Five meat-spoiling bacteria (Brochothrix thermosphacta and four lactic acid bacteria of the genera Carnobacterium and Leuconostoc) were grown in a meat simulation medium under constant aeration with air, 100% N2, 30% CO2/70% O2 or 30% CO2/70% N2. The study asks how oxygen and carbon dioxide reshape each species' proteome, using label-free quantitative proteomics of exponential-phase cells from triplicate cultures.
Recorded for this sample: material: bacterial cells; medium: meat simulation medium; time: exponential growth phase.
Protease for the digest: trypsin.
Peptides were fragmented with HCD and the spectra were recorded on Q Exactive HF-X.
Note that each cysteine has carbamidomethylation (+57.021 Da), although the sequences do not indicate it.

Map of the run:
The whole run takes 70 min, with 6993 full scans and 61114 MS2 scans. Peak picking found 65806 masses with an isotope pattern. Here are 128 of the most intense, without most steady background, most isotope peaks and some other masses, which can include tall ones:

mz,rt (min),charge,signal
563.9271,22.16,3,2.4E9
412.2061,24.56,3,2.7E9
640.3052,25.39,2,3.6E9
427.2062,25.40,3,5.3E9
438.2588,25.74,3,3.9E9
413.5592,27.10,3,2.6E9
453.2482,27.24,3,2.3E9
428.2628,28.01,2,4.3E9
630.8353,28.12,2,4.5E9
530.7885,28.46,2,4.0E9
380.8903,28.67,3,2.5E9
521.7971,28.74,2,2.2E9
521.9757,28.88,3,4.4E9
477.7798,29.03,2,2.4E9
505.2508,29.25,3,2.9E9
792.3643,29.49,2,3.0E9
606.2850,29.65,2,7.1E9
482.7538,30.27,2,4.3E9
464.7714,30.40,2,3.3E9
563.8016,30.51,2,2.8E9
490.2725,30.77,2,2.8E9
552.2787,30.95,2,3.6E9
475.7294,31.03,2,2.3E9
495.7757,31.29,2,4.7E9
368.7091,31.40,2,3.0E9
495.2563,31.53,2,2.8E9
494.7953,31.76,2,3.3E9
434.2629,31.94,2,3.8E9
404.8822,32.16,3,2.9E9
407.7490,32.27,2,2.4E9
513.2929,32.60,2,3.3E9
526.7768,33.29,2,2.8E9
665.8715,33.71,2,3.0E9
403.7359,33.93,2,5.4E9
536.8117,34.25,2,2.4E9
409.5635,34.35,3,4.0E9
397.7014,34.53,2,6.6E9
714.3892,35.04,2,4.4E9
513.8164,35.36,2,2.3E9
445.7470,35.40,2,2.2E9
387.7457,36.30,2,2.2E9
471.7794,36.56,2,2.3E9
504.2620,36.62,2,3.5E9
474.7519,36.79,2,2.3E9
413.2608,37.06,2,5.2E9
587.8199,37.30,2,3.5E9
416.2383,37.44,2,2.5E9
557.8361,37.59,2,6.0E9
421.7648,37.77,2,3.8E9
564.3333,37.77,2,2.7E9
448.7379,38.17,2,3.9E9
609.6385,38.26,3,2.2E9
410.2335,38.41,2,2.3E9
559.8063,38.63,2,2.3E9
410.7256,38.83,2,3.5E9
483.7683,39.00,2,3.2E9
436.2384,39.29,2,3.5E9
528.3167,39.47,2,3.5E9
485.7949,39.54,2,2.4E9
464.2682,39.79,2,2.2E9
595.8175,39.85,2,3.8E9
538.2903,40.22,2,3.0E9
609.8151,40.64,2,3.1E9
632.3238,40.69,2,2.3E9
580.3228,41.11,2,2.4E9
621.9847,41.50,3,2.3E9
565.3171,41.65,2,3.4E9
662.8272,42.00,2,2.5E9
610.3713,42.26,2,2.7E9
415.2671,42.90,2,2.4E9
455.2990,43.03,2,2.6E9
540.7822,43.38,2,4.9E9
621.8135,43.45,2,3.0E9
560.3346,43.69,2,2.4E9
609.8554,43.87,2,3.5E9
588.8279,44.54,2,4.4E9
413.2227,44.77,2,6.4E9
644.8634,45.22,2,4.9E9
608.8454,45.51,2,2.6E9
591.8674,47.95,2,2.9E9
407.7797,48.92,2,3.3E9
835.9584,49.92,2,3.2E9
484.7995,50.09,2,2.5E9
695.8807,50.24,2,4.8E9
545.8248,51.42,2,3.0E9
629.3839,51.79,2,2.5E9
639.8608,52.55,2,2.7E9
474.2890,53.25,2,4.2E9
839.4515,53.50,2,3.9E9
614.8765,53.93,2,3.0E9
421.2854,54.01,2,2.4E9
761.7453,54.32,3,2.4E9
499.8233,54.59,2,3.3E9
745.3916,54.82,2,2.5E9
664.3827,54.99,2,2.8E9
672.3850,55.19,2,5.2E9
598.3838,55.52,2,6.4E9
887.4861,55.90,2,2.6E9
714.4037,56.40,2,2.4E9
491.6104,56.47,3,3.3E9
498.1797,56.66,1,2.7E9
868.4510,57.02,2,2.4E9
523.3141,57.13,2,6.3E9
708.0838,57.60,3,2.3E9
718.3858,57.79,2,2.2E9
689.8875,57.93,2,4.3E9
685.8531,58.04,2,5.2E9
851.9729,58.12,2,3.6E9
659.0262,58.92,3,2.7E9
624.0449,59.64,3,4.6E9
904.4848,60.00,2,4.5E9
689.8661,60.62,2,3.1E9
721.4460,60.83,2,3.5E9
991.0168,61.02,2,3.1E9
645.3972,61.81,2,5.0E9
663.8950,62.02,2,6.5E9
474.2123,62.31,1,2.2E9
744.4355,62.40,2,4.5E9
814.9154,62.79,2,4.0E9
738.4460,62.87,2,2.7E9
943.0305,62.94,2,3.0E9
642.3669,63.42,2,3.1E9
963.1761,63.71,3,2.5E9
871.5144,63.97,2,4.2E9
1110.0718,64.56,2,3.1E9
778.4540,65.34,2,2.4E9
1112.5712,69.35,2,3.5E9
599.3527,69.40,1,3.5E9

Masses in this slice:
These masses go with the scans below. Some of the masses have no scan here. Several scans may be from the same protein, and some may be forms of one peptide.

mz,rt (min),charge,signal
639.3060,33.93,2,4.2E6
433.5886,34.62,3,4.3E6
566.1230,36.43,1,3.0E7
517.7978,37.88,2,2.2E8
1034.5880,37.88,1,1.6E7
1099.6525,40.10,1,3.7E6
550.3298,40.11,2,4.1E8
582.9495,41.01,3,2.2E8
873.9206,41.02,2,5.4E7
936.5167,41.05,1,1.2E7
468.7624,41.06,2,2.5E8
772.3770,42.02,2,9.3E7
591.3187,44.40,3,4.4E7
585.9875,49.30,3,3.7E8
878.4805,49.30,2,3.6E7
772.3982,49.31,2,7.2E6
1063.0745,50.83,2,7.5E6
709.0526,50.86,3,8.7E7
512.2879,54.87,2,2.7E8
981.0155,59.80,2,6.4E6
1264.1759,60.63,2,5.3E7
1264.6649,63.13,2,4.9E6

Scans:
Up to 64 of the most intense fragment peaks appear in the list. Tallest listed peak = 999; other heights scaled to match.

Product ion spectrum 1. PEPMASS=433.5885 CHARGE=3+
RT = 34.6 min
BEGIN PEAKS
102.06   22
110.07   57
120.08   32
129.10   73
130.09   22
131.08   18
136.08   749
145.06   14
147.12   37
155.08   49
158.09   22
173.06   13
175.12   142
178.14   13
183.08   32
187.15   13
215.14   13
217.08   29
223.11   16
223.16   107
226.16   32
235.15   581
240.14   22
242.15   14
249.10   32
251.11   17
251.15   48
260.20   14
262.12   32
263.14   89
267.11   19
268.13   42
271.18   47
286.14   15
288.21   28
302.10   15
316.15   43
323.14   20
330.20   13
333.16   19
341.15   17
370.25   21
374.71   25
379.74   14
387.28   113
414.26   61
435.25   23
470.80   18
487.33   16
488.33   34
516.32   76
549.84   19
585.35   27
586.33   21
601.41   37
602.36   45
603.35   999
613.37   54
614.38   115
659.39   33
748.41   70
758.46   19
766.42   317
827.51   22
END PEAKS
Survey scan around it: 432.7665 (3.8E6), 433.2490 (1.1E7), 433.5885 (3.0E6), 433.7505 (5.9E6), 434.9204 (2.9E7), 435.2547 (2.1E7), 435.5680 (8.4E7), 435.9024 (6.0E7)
Annotated peaks: 147.12 y1 | 260.20 y2 | 487.33 y5 | 602.36 y6 | 827.51 y8 | 414.26 y8(2+) | 470.80 y9(2+) | 549.84 y11(2+) | 585.35 y12(2+) | 129.10 y1-18 | 130.09 y1-17 | 183.08 b2-18 | 341.15 b4-18 | 102.06 a1
Leading candidate: EAGTLPKN[+0.9840]GAVLK
Reliability: 90%
Protein: Phosphoglucomutase (CKN69_00480, A0A7Z8D3Z5)

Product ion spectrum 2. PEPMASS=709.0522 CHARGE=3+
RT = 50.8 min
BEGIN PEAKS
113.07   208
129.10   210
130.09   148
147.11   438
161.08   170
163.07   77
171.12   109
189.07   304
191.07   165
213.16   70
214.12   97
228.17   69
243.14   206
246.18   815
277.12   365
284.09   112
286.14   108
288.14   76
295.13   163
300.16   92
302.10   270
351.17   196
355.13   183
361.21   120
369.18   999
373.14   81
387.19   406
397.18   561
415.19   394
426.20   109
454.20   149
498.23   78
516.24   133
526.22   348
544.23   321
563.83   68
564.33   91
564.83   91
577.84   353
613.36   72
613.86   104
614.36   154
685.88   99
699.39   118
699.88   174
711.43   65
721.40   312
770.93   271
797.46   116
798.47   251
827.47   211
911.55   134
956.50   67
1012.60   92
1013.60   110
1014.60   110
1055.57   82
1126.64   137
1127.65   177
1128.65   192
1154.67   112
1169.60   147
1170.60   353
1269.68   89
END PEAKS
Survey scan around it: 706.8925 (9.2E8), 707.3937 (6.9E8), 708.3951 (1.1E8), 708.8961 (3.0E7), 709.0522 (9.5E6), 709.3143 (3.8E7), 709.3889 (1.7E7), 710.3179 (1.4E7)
Annotated peaks: 147.11 y1 | 246.18 y2 | 1154.67 y11 | 577.84 y11(2+) | 685.88 y13(2+) | 721.40 y14(2+) | 770.93 y15(2+) | 827.47 y16(2+) | 373.14 b4 | 129.10 y1-18 | 130.09 y1-17 | 228.17 y2-18 | 355.13 b4-18 | 454.20 b5-18 | 286.14 int. ADV | 302.10 int. DAD | 387.19 int. VATD
Leading candidate: EGADVLVATDPDADRLGIAVK
Reliability: 85%
Protein: Phosphoglucomutase (CKN69_00480, A0A7Z8D3Z5)

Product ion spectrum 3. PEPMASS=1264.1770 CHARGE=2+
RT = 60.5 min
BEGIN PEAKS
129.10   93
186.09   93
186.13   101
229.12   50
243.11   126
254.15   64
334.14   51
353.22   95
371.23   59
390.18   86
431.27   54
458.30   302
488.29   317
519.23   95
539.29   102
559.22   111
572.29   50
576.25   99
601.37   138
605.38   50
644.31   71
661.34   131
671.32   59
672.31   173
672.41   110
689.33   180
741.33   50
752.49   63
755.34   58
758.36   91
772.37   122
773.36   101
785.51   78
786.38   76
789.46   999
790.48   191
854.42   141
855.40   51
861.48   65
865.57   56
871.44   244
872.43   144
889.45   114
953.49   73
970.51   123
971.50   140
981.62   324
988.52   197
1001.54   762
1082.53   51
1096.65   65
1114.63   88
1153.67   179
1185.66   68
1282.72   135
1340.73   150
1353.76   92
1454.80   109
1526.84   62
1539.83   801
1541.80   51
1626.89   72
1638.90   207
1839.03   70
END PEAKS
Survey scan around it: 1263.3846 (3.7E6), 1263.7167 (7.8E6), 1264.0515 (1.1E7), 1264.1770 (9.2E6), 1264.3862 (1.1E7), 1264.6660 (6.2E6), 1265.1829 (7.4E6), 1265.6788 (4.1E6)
Annotated peaks: 458.30 y4 | 789.46 y7 | 1001.54 y9 | 1114.63 y10 | 1185.66 y11 | 1539.83 y14 | 1638.90 y15 | 1839.03 y17 | 186.09 b2 | 243.11 b3 | 390.18 b4 | 519.23 b5 | 576.25 b6 | 689.33 b7 | 889.45 b9 | 988.52 b10 | 129.10 y1-18 | 559.22 b6-17 | 671.32 b7-18 | 672.31 b7-17 | 772.37 b8-18 | 773.36 b8-17 | 871.44 b9-18 | 872.43 b9-17 | 970.51 b10-18 | 971.50 b10-17 | 661.34 a7 | 334.14 int. GFE | 371.23 int. GITV | 539.29 int. PEQAI
Leading candidate: NAGFEGITVVPEQAIPDPSFPTIK
Reliability: 99%
Protein: Phosphoglucomutase (CKN69_00480, A0A7Z8D3Z5)

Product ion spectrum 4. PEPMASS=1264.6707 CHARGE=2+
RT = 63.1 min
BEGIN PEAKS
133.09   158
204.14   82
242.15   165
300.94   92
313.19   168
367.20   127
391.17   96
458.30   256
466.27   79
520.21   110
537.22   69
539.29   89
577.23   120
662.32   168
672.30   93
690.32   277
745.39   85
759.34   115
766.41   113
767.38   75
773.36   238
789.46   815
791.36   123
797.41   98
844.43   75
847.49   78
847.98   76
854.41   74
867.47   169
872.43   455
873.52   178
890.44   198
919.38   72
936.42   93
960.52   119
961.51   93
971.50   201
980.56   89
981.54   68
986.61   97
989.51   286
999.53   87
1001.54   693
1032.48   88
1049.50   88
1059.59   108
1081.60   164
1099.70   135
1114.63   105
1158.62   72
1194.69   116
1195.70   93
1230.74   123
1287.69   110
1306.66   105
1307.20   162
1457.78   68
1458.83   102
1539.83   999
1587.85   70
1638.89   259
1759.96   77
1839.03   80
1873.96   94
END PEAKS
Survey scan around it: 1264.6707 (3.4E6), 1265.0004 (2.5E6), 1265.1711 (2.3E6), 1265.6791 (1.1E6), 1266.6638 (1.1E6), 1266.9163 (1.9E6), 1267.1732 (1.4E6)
Relative to scan 3, this peptide measures about 0.99 Da heavier. Recurring here: scan 3's y4, y7, y9, y10, y14, y15 and y17. Shifted by that mass: that scan's b4 to 391.17, b5 to 520.21, b6 to 577.23, b7 to 690.32, b9 to 890.44.
Annotated peaks: 458.30 y4 | 789.46 y7 | 1001.54 y9 | 1114.63 y10 | 1539.83 y14 | 1638.89 y15 | 1839.03 y17 | 391.17 b4 | 520.21 b5 | 577.23 b6 | 690.32 b7 | 890.44 b9 | 989.51 b10 | 672.30 b7-18 | 773.36 b8-18 | 872.43 b9-18 | 971.50 b10-18 | 662.32 a7 | 961.51 a10 | 313.19 int. QAI | 539.29 int. PEQAI
Leading candidate: N[+0.9840]AGFEGITVVPEQAIPDPSFPTIK
Reliability: 90%
Protein: Phosphoglucomutase (CKN69_00480, A0A7Z8D3Z5)

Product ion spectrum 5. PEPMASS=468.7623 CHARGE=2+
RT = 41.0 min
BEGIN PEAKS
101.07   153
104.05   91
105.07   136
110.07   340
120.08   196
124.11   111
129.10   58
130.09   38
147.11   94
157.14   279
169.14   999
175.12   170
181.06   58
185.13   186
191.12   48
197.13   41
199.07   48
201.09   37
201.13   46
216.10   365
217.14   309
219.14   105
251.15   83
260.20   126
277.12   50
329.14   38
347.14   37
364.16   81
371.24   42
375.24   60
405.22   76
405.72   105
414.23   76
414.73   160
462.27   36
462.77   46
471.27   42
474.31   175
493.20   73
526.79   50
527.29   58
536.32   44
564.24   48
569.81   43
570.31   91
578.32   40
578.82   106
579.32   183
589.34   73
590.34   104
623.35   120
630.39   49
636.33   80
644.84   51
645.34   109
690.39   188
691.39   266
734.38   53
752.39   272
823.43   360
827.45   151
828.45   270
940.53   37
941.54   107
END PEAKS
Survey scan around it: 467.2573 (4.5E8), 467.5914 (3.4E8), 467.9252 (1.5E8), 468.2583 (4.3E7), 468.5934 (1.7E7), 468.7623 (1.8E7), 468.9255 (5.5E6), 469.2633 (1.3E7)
Annotated peaks: 147.11 y1 | 260.20 y2 | 536.32 y4 | 623.35 y5 | 752.39 y6 | 823.43 y7 | 185.13 b2 | 129.10 y1-18 | 130.09 y1-17 | 371.24 y3-18 | 734.38 y6-18 | 157.14 a2 | 364.16 int. ESF | 493.20 int. ESFE | 120.08 immonium F
Leading candidate: IAESFEIK
Reliability: 99%
Protein: Phosphoglucomutase (CKN69_00480, A0A7Z8D3Z5)
Probably co-isolated: LMSQLHTDVSLR, 3+, precursor 467.26. Ions: 175.12 y1 | 375.24 y3 | 474.31 y4 | 589.34 y5 | 690.39 y6 | 827.45 y7 | 940.53 y8

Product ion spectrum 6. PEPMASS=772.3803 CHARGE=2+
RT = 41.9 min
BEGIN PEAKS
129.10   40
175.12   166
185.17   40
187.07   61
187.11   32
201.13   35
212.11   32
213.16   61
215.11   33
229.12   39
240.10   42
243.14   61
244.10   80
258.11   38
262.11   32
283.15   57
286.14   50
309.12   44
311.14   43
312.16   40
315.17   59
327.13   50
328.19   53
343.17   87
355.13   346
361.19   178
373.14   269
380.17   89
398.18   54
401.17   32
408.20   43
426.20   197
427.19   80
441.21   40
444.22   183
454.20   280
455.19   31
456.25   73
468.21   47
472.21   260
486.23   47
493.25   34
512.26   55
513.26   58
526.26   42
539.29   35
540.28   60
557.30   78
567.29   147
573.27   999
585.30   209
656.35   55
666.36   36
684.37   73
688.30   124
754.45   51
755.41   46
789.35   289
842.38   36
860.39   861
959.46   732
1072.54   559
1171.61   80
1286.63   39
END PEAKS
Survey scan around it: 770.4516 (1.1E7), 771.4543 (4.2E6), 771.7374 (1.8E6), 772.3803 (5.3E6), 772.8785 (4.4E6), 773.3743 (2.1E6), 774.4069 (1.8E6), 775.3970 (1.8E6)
Annotated peaks: 175.12 y1 | 361.19 y3 | 573.27 y5 | 688.30 y6 | 789.35 y7 | 860.39 y8 | 959.46 y9 | 1072.54 y10 | 1171.61 y11 | 1286.63 y12 | 187.07 b2 | 258.11 b3 | 373.14 b4 | 472.21 b5 | 585.30 b6 | 684.37 b7 | 842.38 y8-18 | 240.10 b3-18 | 355.13 b4-18 | 454.20 b5-18 | 567.29 b6-18 | 666.36 b7-18 | 444.22 a5 | 557.30 a6 | 185.17 int. VL-28 | 187.11 int. DV-28 | 213.16 int. VL | 215.11 int. DV | 244.10 int. GAD | 286.14 int. ADV | 328.19 int. DVL | 343.17 int. GADV
Leading candidate: EGADVLVATDPDADR
Reliability: 99%
Protein: Phosphoglucomutase (CKN69_00480, A0A7Z8D3Z5)

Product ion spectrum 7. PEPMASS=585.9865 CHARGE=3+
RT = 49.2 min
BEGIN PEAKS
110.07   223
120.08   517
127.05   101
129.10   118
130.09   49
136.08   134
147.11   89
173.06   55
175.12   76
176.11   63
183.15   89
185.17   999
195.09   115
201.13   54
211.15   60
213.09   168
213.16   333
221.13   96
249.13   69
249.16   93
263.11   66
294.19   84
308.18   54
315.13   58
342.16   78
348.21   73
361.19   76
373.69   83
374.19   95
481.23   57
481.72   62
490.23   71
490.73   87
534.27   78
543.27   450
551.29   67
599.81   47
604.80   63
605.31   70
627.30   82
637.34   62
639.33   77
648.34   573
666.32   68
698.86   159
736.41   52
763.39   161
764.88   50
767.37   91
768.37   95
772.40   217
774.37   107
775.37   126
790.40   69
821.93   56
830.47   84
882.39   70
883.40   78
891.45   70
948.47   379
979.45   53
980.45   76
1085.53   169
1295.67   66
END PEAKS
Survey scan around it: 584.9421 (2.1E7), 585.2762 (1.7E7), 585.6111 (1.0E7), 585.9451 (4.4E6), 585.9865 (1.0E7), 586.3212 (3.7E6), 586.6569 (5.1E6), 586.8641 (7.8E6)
Annotated peaks: 175.12 y1 | 361.19 y3 | 790.40 y7 | 891.45 y8 | 948.47 y9 | 1085.53 y10 | 543.27 y10(2+) | 599.81 y11(2+) | 1295.67 y12 | 648.34 y12(2+) | 698.86 y13(2+) | 772.40 y14(2+) | 821.93 y15(2+) | 213.16 b2 | 534.27 y10-18(2+) | 639.33 y12-18(2+) | 763.39 y14-18(2+) | 185.17 a2 | 183.15 int. PL-28 | 195.09 int. HG | 211.15 int. PL | 221.13 int. FT-28 | 249.13 int. FT | 308.18 int. LHG | 348.21 int. PLH | 110.07 immonium H | 120.08 immonium F
Leading candidate: LVFTPLHGTGQMLGER
Reliability: 99%
Protein: Phosphoglucomutase (CKN69_00480, A0A7Z8D3Z5)
Probably co-isolated: GDIGHFFPDTDEQFK, 3+, precursor 584.94. Ions: 147.11 y1 | 173.06 b2 | 294.19 y2 | 551.29 y4 | 627.30 b6 | 666.32 y5 | 767.37 y6 | 774.37 b7 | 882.39 y7 | 979.45 y8

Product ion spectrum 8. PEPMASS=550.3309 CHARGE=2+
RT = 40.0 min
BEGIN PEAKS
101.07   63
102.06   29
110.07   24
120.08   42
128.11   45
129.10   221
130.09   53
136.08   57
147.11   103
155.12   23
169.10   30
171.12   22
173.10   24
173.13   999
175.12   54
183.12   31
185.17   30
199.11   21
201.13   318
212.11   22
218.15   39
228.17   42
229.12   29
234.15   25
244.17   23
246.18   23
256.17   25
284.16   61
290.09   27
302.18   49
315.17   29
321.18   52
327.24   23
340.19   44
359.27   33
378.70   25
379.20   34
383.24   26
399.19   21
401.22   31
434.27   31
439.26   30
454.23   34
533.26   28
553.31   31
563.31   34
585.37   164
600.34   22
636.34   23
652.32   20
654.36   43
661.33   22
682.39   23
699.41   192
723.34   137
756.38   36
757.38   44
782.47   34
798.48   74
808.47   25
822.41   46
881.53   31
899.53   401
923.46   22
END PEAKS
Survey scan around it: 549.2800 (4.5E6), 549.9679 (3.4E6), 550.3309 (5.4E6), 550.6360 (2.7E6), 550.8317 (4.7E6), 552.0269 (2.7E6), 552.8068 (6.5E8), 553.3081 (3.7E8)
Annotated peaks: 147.11 y1 | 246.18 y2 | 359.27 y3 | 585.37 y5 | 699.41 y6 | 798.48 y7 | 899.53 y8 | 201.13 b2 | 302.18 b3 | 129.10 y1-18 | 130.09 y1-17 | 183.12 b2-18 | 284.16 b3-18 | 383.24 b4-18 | 173.13 a2 | 212.11 int. NP | 315.17 int. TVN | 340.19 int. PEL | 439.26 int. PELV | 102.06 immonium E
Leading candidate: TVTVNPELVK
Reliability: 99%
Protein: Phosphoglucomutase (CKN69_00480, A0A7Z8D3Z5)
Probably co-isolated: VKVPTEATVCELSSK, 3+, precursor 549.97. Ions: 228.17 b2 | 234.15 y2 | 321.18 y3 | 327.24 b3 | 434.27 y4 | 563.31 y5 | 723.34 y6 | 822.41 y7 | 923.46 y8

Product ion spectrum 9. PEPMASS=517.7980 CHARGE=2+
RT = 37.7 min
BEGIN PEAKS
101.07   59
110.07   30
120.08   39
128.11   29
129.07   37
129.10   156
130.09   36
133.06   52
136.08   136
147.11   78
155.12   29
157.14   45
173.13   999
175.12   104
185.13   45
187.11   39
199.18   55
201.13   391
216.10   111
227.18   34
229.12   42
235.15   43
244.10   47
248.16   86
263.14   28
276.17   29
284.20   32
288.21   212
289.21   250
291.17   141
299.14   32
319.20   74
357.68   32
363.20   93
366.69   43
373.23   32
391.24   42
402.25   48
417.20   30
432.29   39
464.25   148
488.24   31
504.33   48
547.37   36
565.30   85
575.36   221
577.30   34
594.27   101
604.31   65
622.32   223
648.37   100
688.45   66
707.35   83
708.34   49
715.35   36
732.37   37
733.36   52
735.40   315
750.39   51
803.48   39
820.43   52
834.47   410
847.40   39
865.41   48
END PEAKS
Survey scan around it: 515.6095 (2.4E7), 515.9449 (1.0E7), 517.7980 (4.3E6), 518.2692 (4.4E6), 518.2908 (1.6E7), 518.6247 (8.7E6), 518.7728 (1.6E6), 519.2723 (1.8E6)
Annotated peaks: 147.11 y1 | 248.16 y2 | 319.20 y3 | 432.29 y4 | 648.37 y6 | 735.40 y7 | 834.47 y8 | 201.13 b2 | 129.10 y1-18 | 130.09 y1-17 | 173.13 a2 | 157.14 int. LA-28 | 185.13 int. LA | 187.11 int. VS | 417.20 int. SSEL
Leading candidate: SIVSSELATK
Reliability: 99%
Protein: Phosphoglucomutase (CKN69_00480, A0A7Z8D3Z5)

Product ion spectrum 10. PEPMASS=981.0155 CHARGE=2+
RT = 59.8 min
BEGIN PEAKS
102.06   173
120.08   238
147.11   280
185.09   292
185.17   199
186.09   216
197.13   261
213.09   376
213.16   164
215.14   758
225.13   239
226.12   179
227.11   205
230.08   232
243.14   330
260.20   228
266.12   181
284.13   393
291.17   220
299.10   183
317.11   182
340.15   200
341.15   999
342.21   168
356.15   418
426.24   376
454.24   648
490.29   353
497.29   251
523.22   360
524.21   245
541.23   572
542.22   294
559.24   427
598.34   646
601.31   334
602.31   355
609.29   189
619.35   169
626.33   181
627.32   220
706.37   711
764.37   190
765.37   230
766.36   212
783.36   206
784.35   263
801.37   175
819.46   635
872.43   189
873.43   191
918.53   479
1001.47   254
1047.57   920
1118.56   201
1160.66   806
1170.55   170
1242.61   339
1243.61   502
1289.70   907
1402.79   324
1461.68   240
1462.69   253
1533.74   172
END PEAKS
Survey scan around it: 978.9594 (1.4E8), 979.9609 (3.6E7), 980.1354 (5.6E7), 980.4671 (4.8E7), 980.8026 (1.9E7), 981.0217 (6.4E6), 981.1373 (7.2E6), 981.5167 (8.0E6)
Annotated peaks: 147.11 y1 | 260.20 y2 | 490.29 y4 | 706.37 y6 | 819.46 y7 | 918.53 y8 | 1047.57 y9 | 1160.66 y10 | 1289.70 y11 | 1402.79 y12 | 243.14 b2 | 559.24 b5 | 801.37 b7 | 602.31 y5-17 | 225.13 b2-18 | 340.15 b3-18 | 541.23 b5-18 | 542.22 b5-17 | 783.36 b7-18 | 784.35 b7-17 | 102.06 a1 | 215.14 a2 | 185.17 int. VL-28 | 213.16 int. VL | 230.08 int. DN | 299.10 int. DNS-18 | 317.11 int. DNS | 342.21 int. IEV
Leading candidate: EIDNSLEIEVLSETELK
Reliability: 99%
Protein: Phosphoglucomutase (CKN69_00480, A0A7Z8D3Z5)

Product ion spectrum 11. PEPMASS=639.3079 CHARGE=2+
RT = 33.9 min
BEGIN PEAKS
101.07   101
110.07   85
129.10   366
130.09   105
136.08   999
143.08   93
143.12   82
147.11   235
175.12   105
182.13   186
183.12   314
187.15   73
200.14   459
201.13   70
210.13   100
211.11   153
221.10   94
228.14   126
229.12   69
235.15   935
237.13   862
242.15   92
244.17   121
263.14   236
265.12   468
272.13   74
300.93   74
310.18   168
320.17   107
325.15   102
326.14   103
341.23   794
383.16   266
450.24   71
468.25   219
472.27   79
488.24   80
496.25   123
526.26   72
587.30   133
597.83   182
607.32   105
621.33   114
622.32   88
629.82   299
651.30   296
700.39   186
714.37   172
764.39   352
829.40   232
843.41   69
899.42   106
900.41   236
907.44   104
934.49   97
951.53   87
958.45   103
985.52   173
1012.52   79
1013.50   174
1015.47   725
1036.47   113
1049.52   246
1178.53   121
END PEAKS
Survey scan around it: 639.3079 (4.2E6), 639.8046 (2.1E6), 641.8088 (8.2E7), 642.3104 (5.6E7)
Annotated peaks: 147.11 y1 | 244.17 y2 | 341.23 y3 | 472.27 y4 | 714.37 y7 | 829.40 y8 | 958.45 y9 | 1015.47 y10 | 1178.53 y11 | 263.14 b2 | 320.17 b3 | 129.10 y1-18 | 130.09 y1-17 | 235.15 a2 | 101.07 immonium Q | 136.08 immonium Y
Leading candidate: VYGEDGGQMPPK
Reliability: 99%
Protein: Phosphoglucomutase (CKN69_00480, A0A7Z8D3Z5)
Probably co-isolated: QVDGIIYM[+15.9949]GHK, 2+, precursor 638.83. Ions: 228.14 b2 | 488.24 y4 | 651.30 y5 | 764.39 y6 | 934.49 y8 | 1049.52 y9

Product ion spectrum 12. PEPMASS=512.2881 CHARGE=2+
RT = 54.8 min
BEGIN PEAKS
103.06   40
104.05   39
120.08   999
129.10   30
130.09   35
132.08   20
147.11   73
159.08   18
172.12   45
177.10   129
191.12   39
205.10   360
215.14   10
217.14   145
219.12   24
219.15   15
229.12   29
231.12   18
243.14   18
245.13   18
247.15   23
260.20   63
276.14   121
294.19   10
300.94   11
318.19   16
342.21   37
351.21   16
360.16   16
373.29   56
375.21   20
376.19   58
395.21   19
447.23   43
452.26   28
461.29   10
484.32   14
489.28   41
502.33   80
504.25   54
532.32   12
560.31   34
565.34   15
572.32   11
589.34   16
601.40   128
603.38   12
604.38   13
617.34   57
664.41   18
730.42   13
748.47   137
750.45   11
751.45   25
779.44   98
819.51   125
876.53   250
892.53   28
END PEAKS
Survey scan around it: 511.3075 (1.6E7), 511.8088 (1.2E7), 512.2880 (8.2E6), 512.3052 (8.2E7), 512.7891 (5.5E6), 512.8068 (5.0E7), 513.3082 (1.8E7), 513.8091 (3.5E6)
Annotated peaks: 147.11 y1 | 294.19 y2 | 351.21 y3 | 452.26 y4 | 565.34 y5 | 664.41 y6 | 779.44 y7 | 892.53 y8 | 245.13 b2 | 360.16 b3 | 572.32 b5 | 129.10 y1-18 | 130.09 y1-17 | 217.14 a2 | 159.08 int. TG | 177.10 int. GF-28 | 205.10 int. GF | 215.14 int. LT | 229.12 int. ID | 104.05 immonium M | 120.08 immonium F
Leading candidate: MIDVLTGFK
Reliability: 99%
Protein: Phosphoglucomutase (CKN69_00480, A0A7Z8D3Z5)

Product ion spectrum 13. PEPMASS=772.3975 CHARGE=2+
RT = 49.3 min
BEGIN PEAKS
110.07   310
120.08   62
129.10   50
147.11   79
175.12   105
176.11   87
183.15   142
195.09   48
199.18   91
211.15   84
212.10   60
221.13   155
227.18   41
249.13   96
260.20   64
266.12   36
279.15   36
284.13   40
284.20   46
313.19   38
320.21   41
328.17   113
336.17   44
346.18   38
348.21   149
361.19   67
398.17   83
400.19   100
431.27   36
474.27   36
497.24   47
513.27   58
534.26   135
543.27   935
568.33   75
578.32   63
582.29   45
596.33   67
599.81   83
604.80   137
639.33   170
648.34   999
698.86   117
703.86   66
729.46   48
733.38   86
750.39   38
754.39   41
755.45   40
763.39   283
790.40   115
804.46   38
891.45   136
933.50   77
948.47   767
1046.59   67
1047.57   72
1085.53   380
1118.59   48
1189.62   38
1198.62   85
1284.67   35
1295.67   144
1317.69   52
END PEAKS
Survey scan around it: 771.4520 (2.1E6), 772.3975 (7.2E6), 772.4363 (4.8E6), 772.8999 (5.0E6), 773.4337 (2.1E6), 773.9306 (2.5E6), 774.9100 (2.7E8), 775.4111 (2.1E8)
Against scan 7, this peptide measures about 212.16 Da lighter. The two peak together, so the shorter may have broken off the longer in the ion source. The peaks in common include scan 7's y8, y9, y10, y10(2+), y11(2+), y12, y12(2+) and y13(2+).
Annotated peaks: 175.12 y1 | 361.19 y3 | 474.27 y4 | 733.38 y6 | 790.40 y7 | 891.45 y8 | 948.47 y9 | 1085.53 y10 | 543.27 y10(2+) | 1198.62 y11 | 599.81 y11(2+) | 1295.67 y12 | 648.34 y12(2+) | 698.86 y13(2+) | 249.13 b2 | 346.18 b3 | 596.33 b5 | 754.39 b7 | 534.26 y10-18(2+) | 639.33 y12-18(2+) | 328.17 b3-18 | 578.32 b5-18 | 221.13 a2 | 568.33 a5 | 763.39 precursor-18(2+) | 183.15 int. PL-28 | 211.15 int. PL | 348.21 int. PLH | 110.07 immonium H | 120.08 immonium F
Leading candidate: FTPLHGTGQMLGER
Reliability: 99%
Protein: Phosphoglucomutase (CKN69_00480, A0A7Z8D3Z5)

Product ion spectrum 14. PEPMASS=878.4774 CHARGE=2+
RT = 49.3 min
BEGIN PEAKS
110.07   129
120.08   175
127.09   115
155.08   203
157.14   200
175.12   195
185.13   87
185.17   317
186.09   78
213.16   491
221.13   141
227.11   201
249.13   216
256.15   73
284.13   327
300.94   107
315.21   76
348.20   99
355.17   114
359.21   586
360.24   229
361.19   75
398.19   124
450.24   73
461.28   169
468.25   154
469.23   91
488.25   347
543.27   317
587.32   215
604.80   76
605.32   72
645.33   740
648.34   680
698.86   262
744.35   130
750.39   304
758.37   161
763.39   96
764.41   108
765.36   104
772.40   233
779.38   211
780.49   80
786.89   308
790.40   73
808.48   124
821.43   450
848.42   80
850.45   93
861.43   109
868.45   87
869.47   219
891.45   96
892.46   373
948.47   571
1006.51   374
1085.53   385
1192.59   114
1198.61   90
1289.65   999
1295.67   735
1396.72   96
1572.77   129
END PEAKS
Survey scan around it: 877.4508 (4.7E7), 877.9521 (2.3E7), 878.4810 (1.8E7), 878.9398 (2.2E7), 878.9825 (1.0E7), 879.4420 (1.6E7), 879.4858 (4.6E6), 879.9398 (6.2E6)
Same neutral mass as scan 7, at another charge and at about the same time. The peaks in common include that scan's y8, y9, y10, y10(2+), y12, y12(2+), y13(2+) and y14(2+).
Annotated peaks: 175.12 y1 | 361.19 y3 | 605.32 y5 | 790.40 y7 | 891.45 y8 | 948.47 y9 | 1085.53 y10 | 543.27 y10(2+) | 1198.61 y11 | 1295.67 y12 | 648.34 y12(2+) | 1396.72 y13 | 698.86 y13(2+) | 772.40 y14(2+) | 213.16 b2 | 360.24 b3 | 461.28 b4 | 808.48 b7 | 763.39 y14-18(2+) | 185.17 a2 | 780.49 a7 | 869.47 precursor-18(2+) | 110.07 immonium H | 120.08 immonium F
Leading candidate: LVFTPLHGTGQMLGER
Reliability: 99%
Protein: Phosphoglucomutase (CKN69_00480, A0A7Z8D3Z5)
Probably co-isolated: AIGPEPWNAAYVEPSR, 2+, precursor 878.95. Ions: 185.13 b2 | 359.21 y3 | 468.25 b5 | 488.25 y4 | 587.32 y5 | 750.39 y6 | 821.43 y7 | 892.46 y8 | 1006.51 y9 | 1192.59 y10 | 1289.65 y11 | 1572.77 y14

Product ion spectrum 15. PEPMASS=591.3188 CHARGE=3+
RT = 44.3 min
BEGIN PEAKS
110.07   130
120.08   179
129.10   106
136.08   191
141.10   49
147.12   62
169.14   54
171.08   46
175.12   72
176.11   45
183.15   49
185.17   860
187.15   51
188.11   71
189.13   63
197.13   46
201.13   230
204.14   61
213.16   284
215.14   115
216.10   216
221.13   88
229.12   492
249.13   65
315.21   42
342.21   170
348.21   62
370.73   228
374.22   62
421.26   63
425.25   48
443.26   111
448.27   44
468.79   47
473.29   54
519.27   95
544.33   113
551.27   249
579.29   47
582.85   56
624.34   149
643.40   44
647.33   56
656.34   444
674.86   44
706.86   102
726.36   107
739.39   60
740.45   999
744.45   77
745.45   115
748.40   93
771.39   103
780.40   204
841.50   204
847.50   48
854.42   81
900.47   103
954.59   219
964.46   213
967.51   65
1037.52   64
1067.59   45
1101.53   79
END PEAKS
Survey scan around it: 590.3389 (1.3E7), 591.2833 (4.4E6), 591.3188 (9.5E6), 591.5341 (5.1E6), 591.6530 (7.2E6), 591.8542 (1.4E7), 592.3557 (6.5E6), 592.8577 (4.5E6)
Against scan 14, this peptide measures about 15.99 Da heavier. Recurring here: scan 14's b2 and y1. Shifted by that mass, divided by the ion's charge: that scan's y9 to 964.46, y10 to 1101.53, y10(2+) to 551.27, y12(2+) to 656.34, y13(2+) to 706.86.
Annotated peaks: 175.12 y1 | 964.46 y9 | 1101.53 y10 | 551.27 y10(2+) | 656.34 y12(2+) | 706.86 y13(2+) | 780.40 y14(2+) | 213.16 b2 | 900.47 y9-64 | 1037.52 y10-64 | 519.27 y10-64(2+) | 624.34 y12-64(2+) | 647.33 y12-18(2+) | 674.86 y13-64(2+) | 748.40 y14-64(2+) | 771.39 y14-18(2+) | 847.50 b8-18 | 185.17 a2 | 216.10 int. GTG | 221.13 int. FT-28 | 249.13 int. FT | 348.21 int. PLH | 110.07 immonium H | 120.08 immonium F
Leading candidate: LVFTPLHGTGQM[+15.9949]LGER
Reliability: 90%
Protein: Phosphoglucomutase (CKN69_00480, A0A7Z8D3Z5)
Probably co-isolated: VELTPVAVAAGR, 2+, precursor 591.86. Ions: 229.12 b2 | 342.21 b3 | 374.22 y4 | 443.26 b4 | 473.29 y5 | 544.33 y6 | 643.40 y7 | 740.45 y8 | 841.50 y9 | 954.59 y10

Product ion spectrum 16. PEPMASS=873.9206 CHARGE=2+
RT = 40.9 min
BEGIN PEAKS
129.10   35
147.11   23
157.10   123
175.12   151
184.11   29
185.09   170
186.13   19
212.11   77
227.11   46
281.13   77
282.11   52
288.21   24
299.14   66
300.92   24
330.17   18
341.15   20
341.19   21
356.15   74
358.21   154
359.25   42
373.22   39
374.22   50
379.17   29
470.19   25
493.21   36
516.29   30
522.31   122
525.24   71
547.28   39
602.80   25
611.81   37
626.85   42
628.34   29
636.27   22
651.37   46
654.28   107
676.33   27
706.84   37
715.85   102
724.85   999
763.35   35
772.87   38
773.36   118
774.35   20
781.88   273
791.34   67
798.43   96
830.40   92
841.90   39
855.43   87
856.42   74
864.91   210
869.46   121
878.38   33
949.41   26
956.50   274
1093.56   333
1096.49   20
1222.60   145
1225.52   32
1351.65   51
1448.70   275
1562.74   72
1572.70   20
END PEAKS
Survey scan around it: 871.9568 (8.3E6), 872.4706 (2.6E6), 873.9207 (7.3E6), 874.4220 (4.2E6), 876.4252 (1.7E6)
Annotated peaks: 175.12 y1 | 288.21 y2 | 522.31 y4 | 798.43 y6 | 869.46 y7 | 956.50 y8 | 1093.56 y9 | 547.28 y9(2+) | 1222.60 y10 | 611.81 y10(2+) | 1351.65 y11 | 676.33 y11(2+) | 1448.70 y12 | 724.85 y12(2+) | 1562.74 y13 | 781.88 y13(2+) | 830.40 y14(2+) | 185.09 b2 | 299.14 b3 | 525.24 b5 | 654.28 b6 | 791.34 b7 | 878.38 b8 | 949.41 b9 | 1096.49 b10 | 1225.52 b11 | 602.80 y10-18(2+) | 715.85 y12-18(2+) | 772.87 y13-18(2+) | 773.36 y13-17(2+) | 281.13 b3-18 | 282.11 b3-17 | 379.17 b4-17 | 636.27 b6-18 | 157.10 a2 | 763.35 a7 | 864.91 precursor-18(2+) | 184.11 int. PN-28 | 212.11 int. PN | 227.11 int. PE | 341.15 int. NPE | 356.15 int. PEE | 470.19 int. NPEE | 493.21 int. PEEH
Leading candidate: SPNPEEHSAFEYAIR
Reliability: 99%
Protein: Phosphoglucomutase (CKN69_00480, A0A7Z8D3Z5)

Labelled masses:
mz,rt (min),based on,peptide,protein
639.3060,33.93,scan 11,VYGEDGGQMPPK,Phosphoglucomutase (A0A7Z8D3Z5)
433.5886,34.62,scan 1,EAGTLPKN[+0.9840]GAVLK,Phosphoglucomutase (A0A7Z8D3Z5)
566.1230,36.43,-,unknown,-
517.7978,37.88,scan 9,SIVSSELATK,Phosphoglucomutase (A0A7Z8D3Z5)
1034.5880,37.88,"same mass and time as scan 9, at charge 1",SIVSSELATK,Phosphoglucomutase (A0A7Z8D3Z5)
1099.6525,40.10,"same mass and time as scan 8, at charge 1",TVTVNPELVK,Phosphoglucomutase (A0A7Z8D3Z5)
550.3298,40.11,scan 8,TVTVNPELVK,Phosphoglucomutase (A0A7Z8D3Z5)
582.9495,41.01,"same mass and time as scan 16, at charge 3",SPNPEEHSAFEYAIR,Phosphoglucomutase (A0A7Z8D3Z5)
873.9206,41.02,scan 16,SPNPEEHSAFEYAIR,Phosphoglucomutase (A0A7Z8D3Z5)
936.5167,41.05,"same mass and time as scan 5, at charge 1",IAESFEIK,Phosphoglucomutase (A0A7Z8D3Z5)
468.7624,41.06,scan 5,IAESFEIK,Phosphoglucomutase (A0A7Z8D3Z5)
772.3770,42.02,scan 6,EGADVLVATDPDADR,Phosphoglucomutase (A0A7Z8D3Z5)
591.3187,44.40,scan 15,LVFTPLHGTGQM[+15.9949]LGER,Phosphoglucomutase (A0A7Z8D3Z5)
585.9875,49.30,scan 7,LVFTPLHGTGQMLGER,Phosphoglucomutase (A0A7Z8D3Z5)
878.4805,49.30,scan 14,LVFTPLHGTGQMLGER,Phosphoglucomutase (A0A7Z8D3Z5)
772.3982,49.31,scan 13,FTPLHGTGQMLGER,Phosphoglucomutase (A0A7Z8D3Z5)
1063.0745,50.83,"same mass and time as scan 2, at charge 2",EGADVLVATDPDADRLGIAVK,Phosphoglucomutase (A0A7Z8D3Z5)
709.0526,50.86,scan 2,EGADVLVATDPDADRLGIAVK,Phosphoglucomutase (A0A7Z8D3Z5)
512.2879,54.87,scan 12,MIDVLTGFK,Phosphoglucomutase (A0A7Z8D3Z5)
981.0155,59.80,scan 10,EIDNSLEIEVLSETELK,Phosphoglucomutase (A0A7Z8D3Z5)
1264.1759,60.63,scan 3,NAGFEGITVVPEQAIPDPSFPTIK,Phosphoglucomutase (A0A7Z8D3Z5)
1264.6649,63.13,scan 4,N[+0.9840]AGFEGITVVPEQAIPDPSFPTIK,Phosphoglucomutase (A0A7Z8D3Z5)

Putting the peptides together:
- Scans 1, 2, 3, 4, 5, 6, 7, 8, 9, 10, 11, 12, 13, 14, 15 and 16: 13 peptides of Phosphoglucomutase (CKN69_00480, A0A7Z8D3Z5). These scans cover residues 157-168, 179-195, 217-226, 234-249, 253-291, 296-316 and 344-383 of its 574 residues.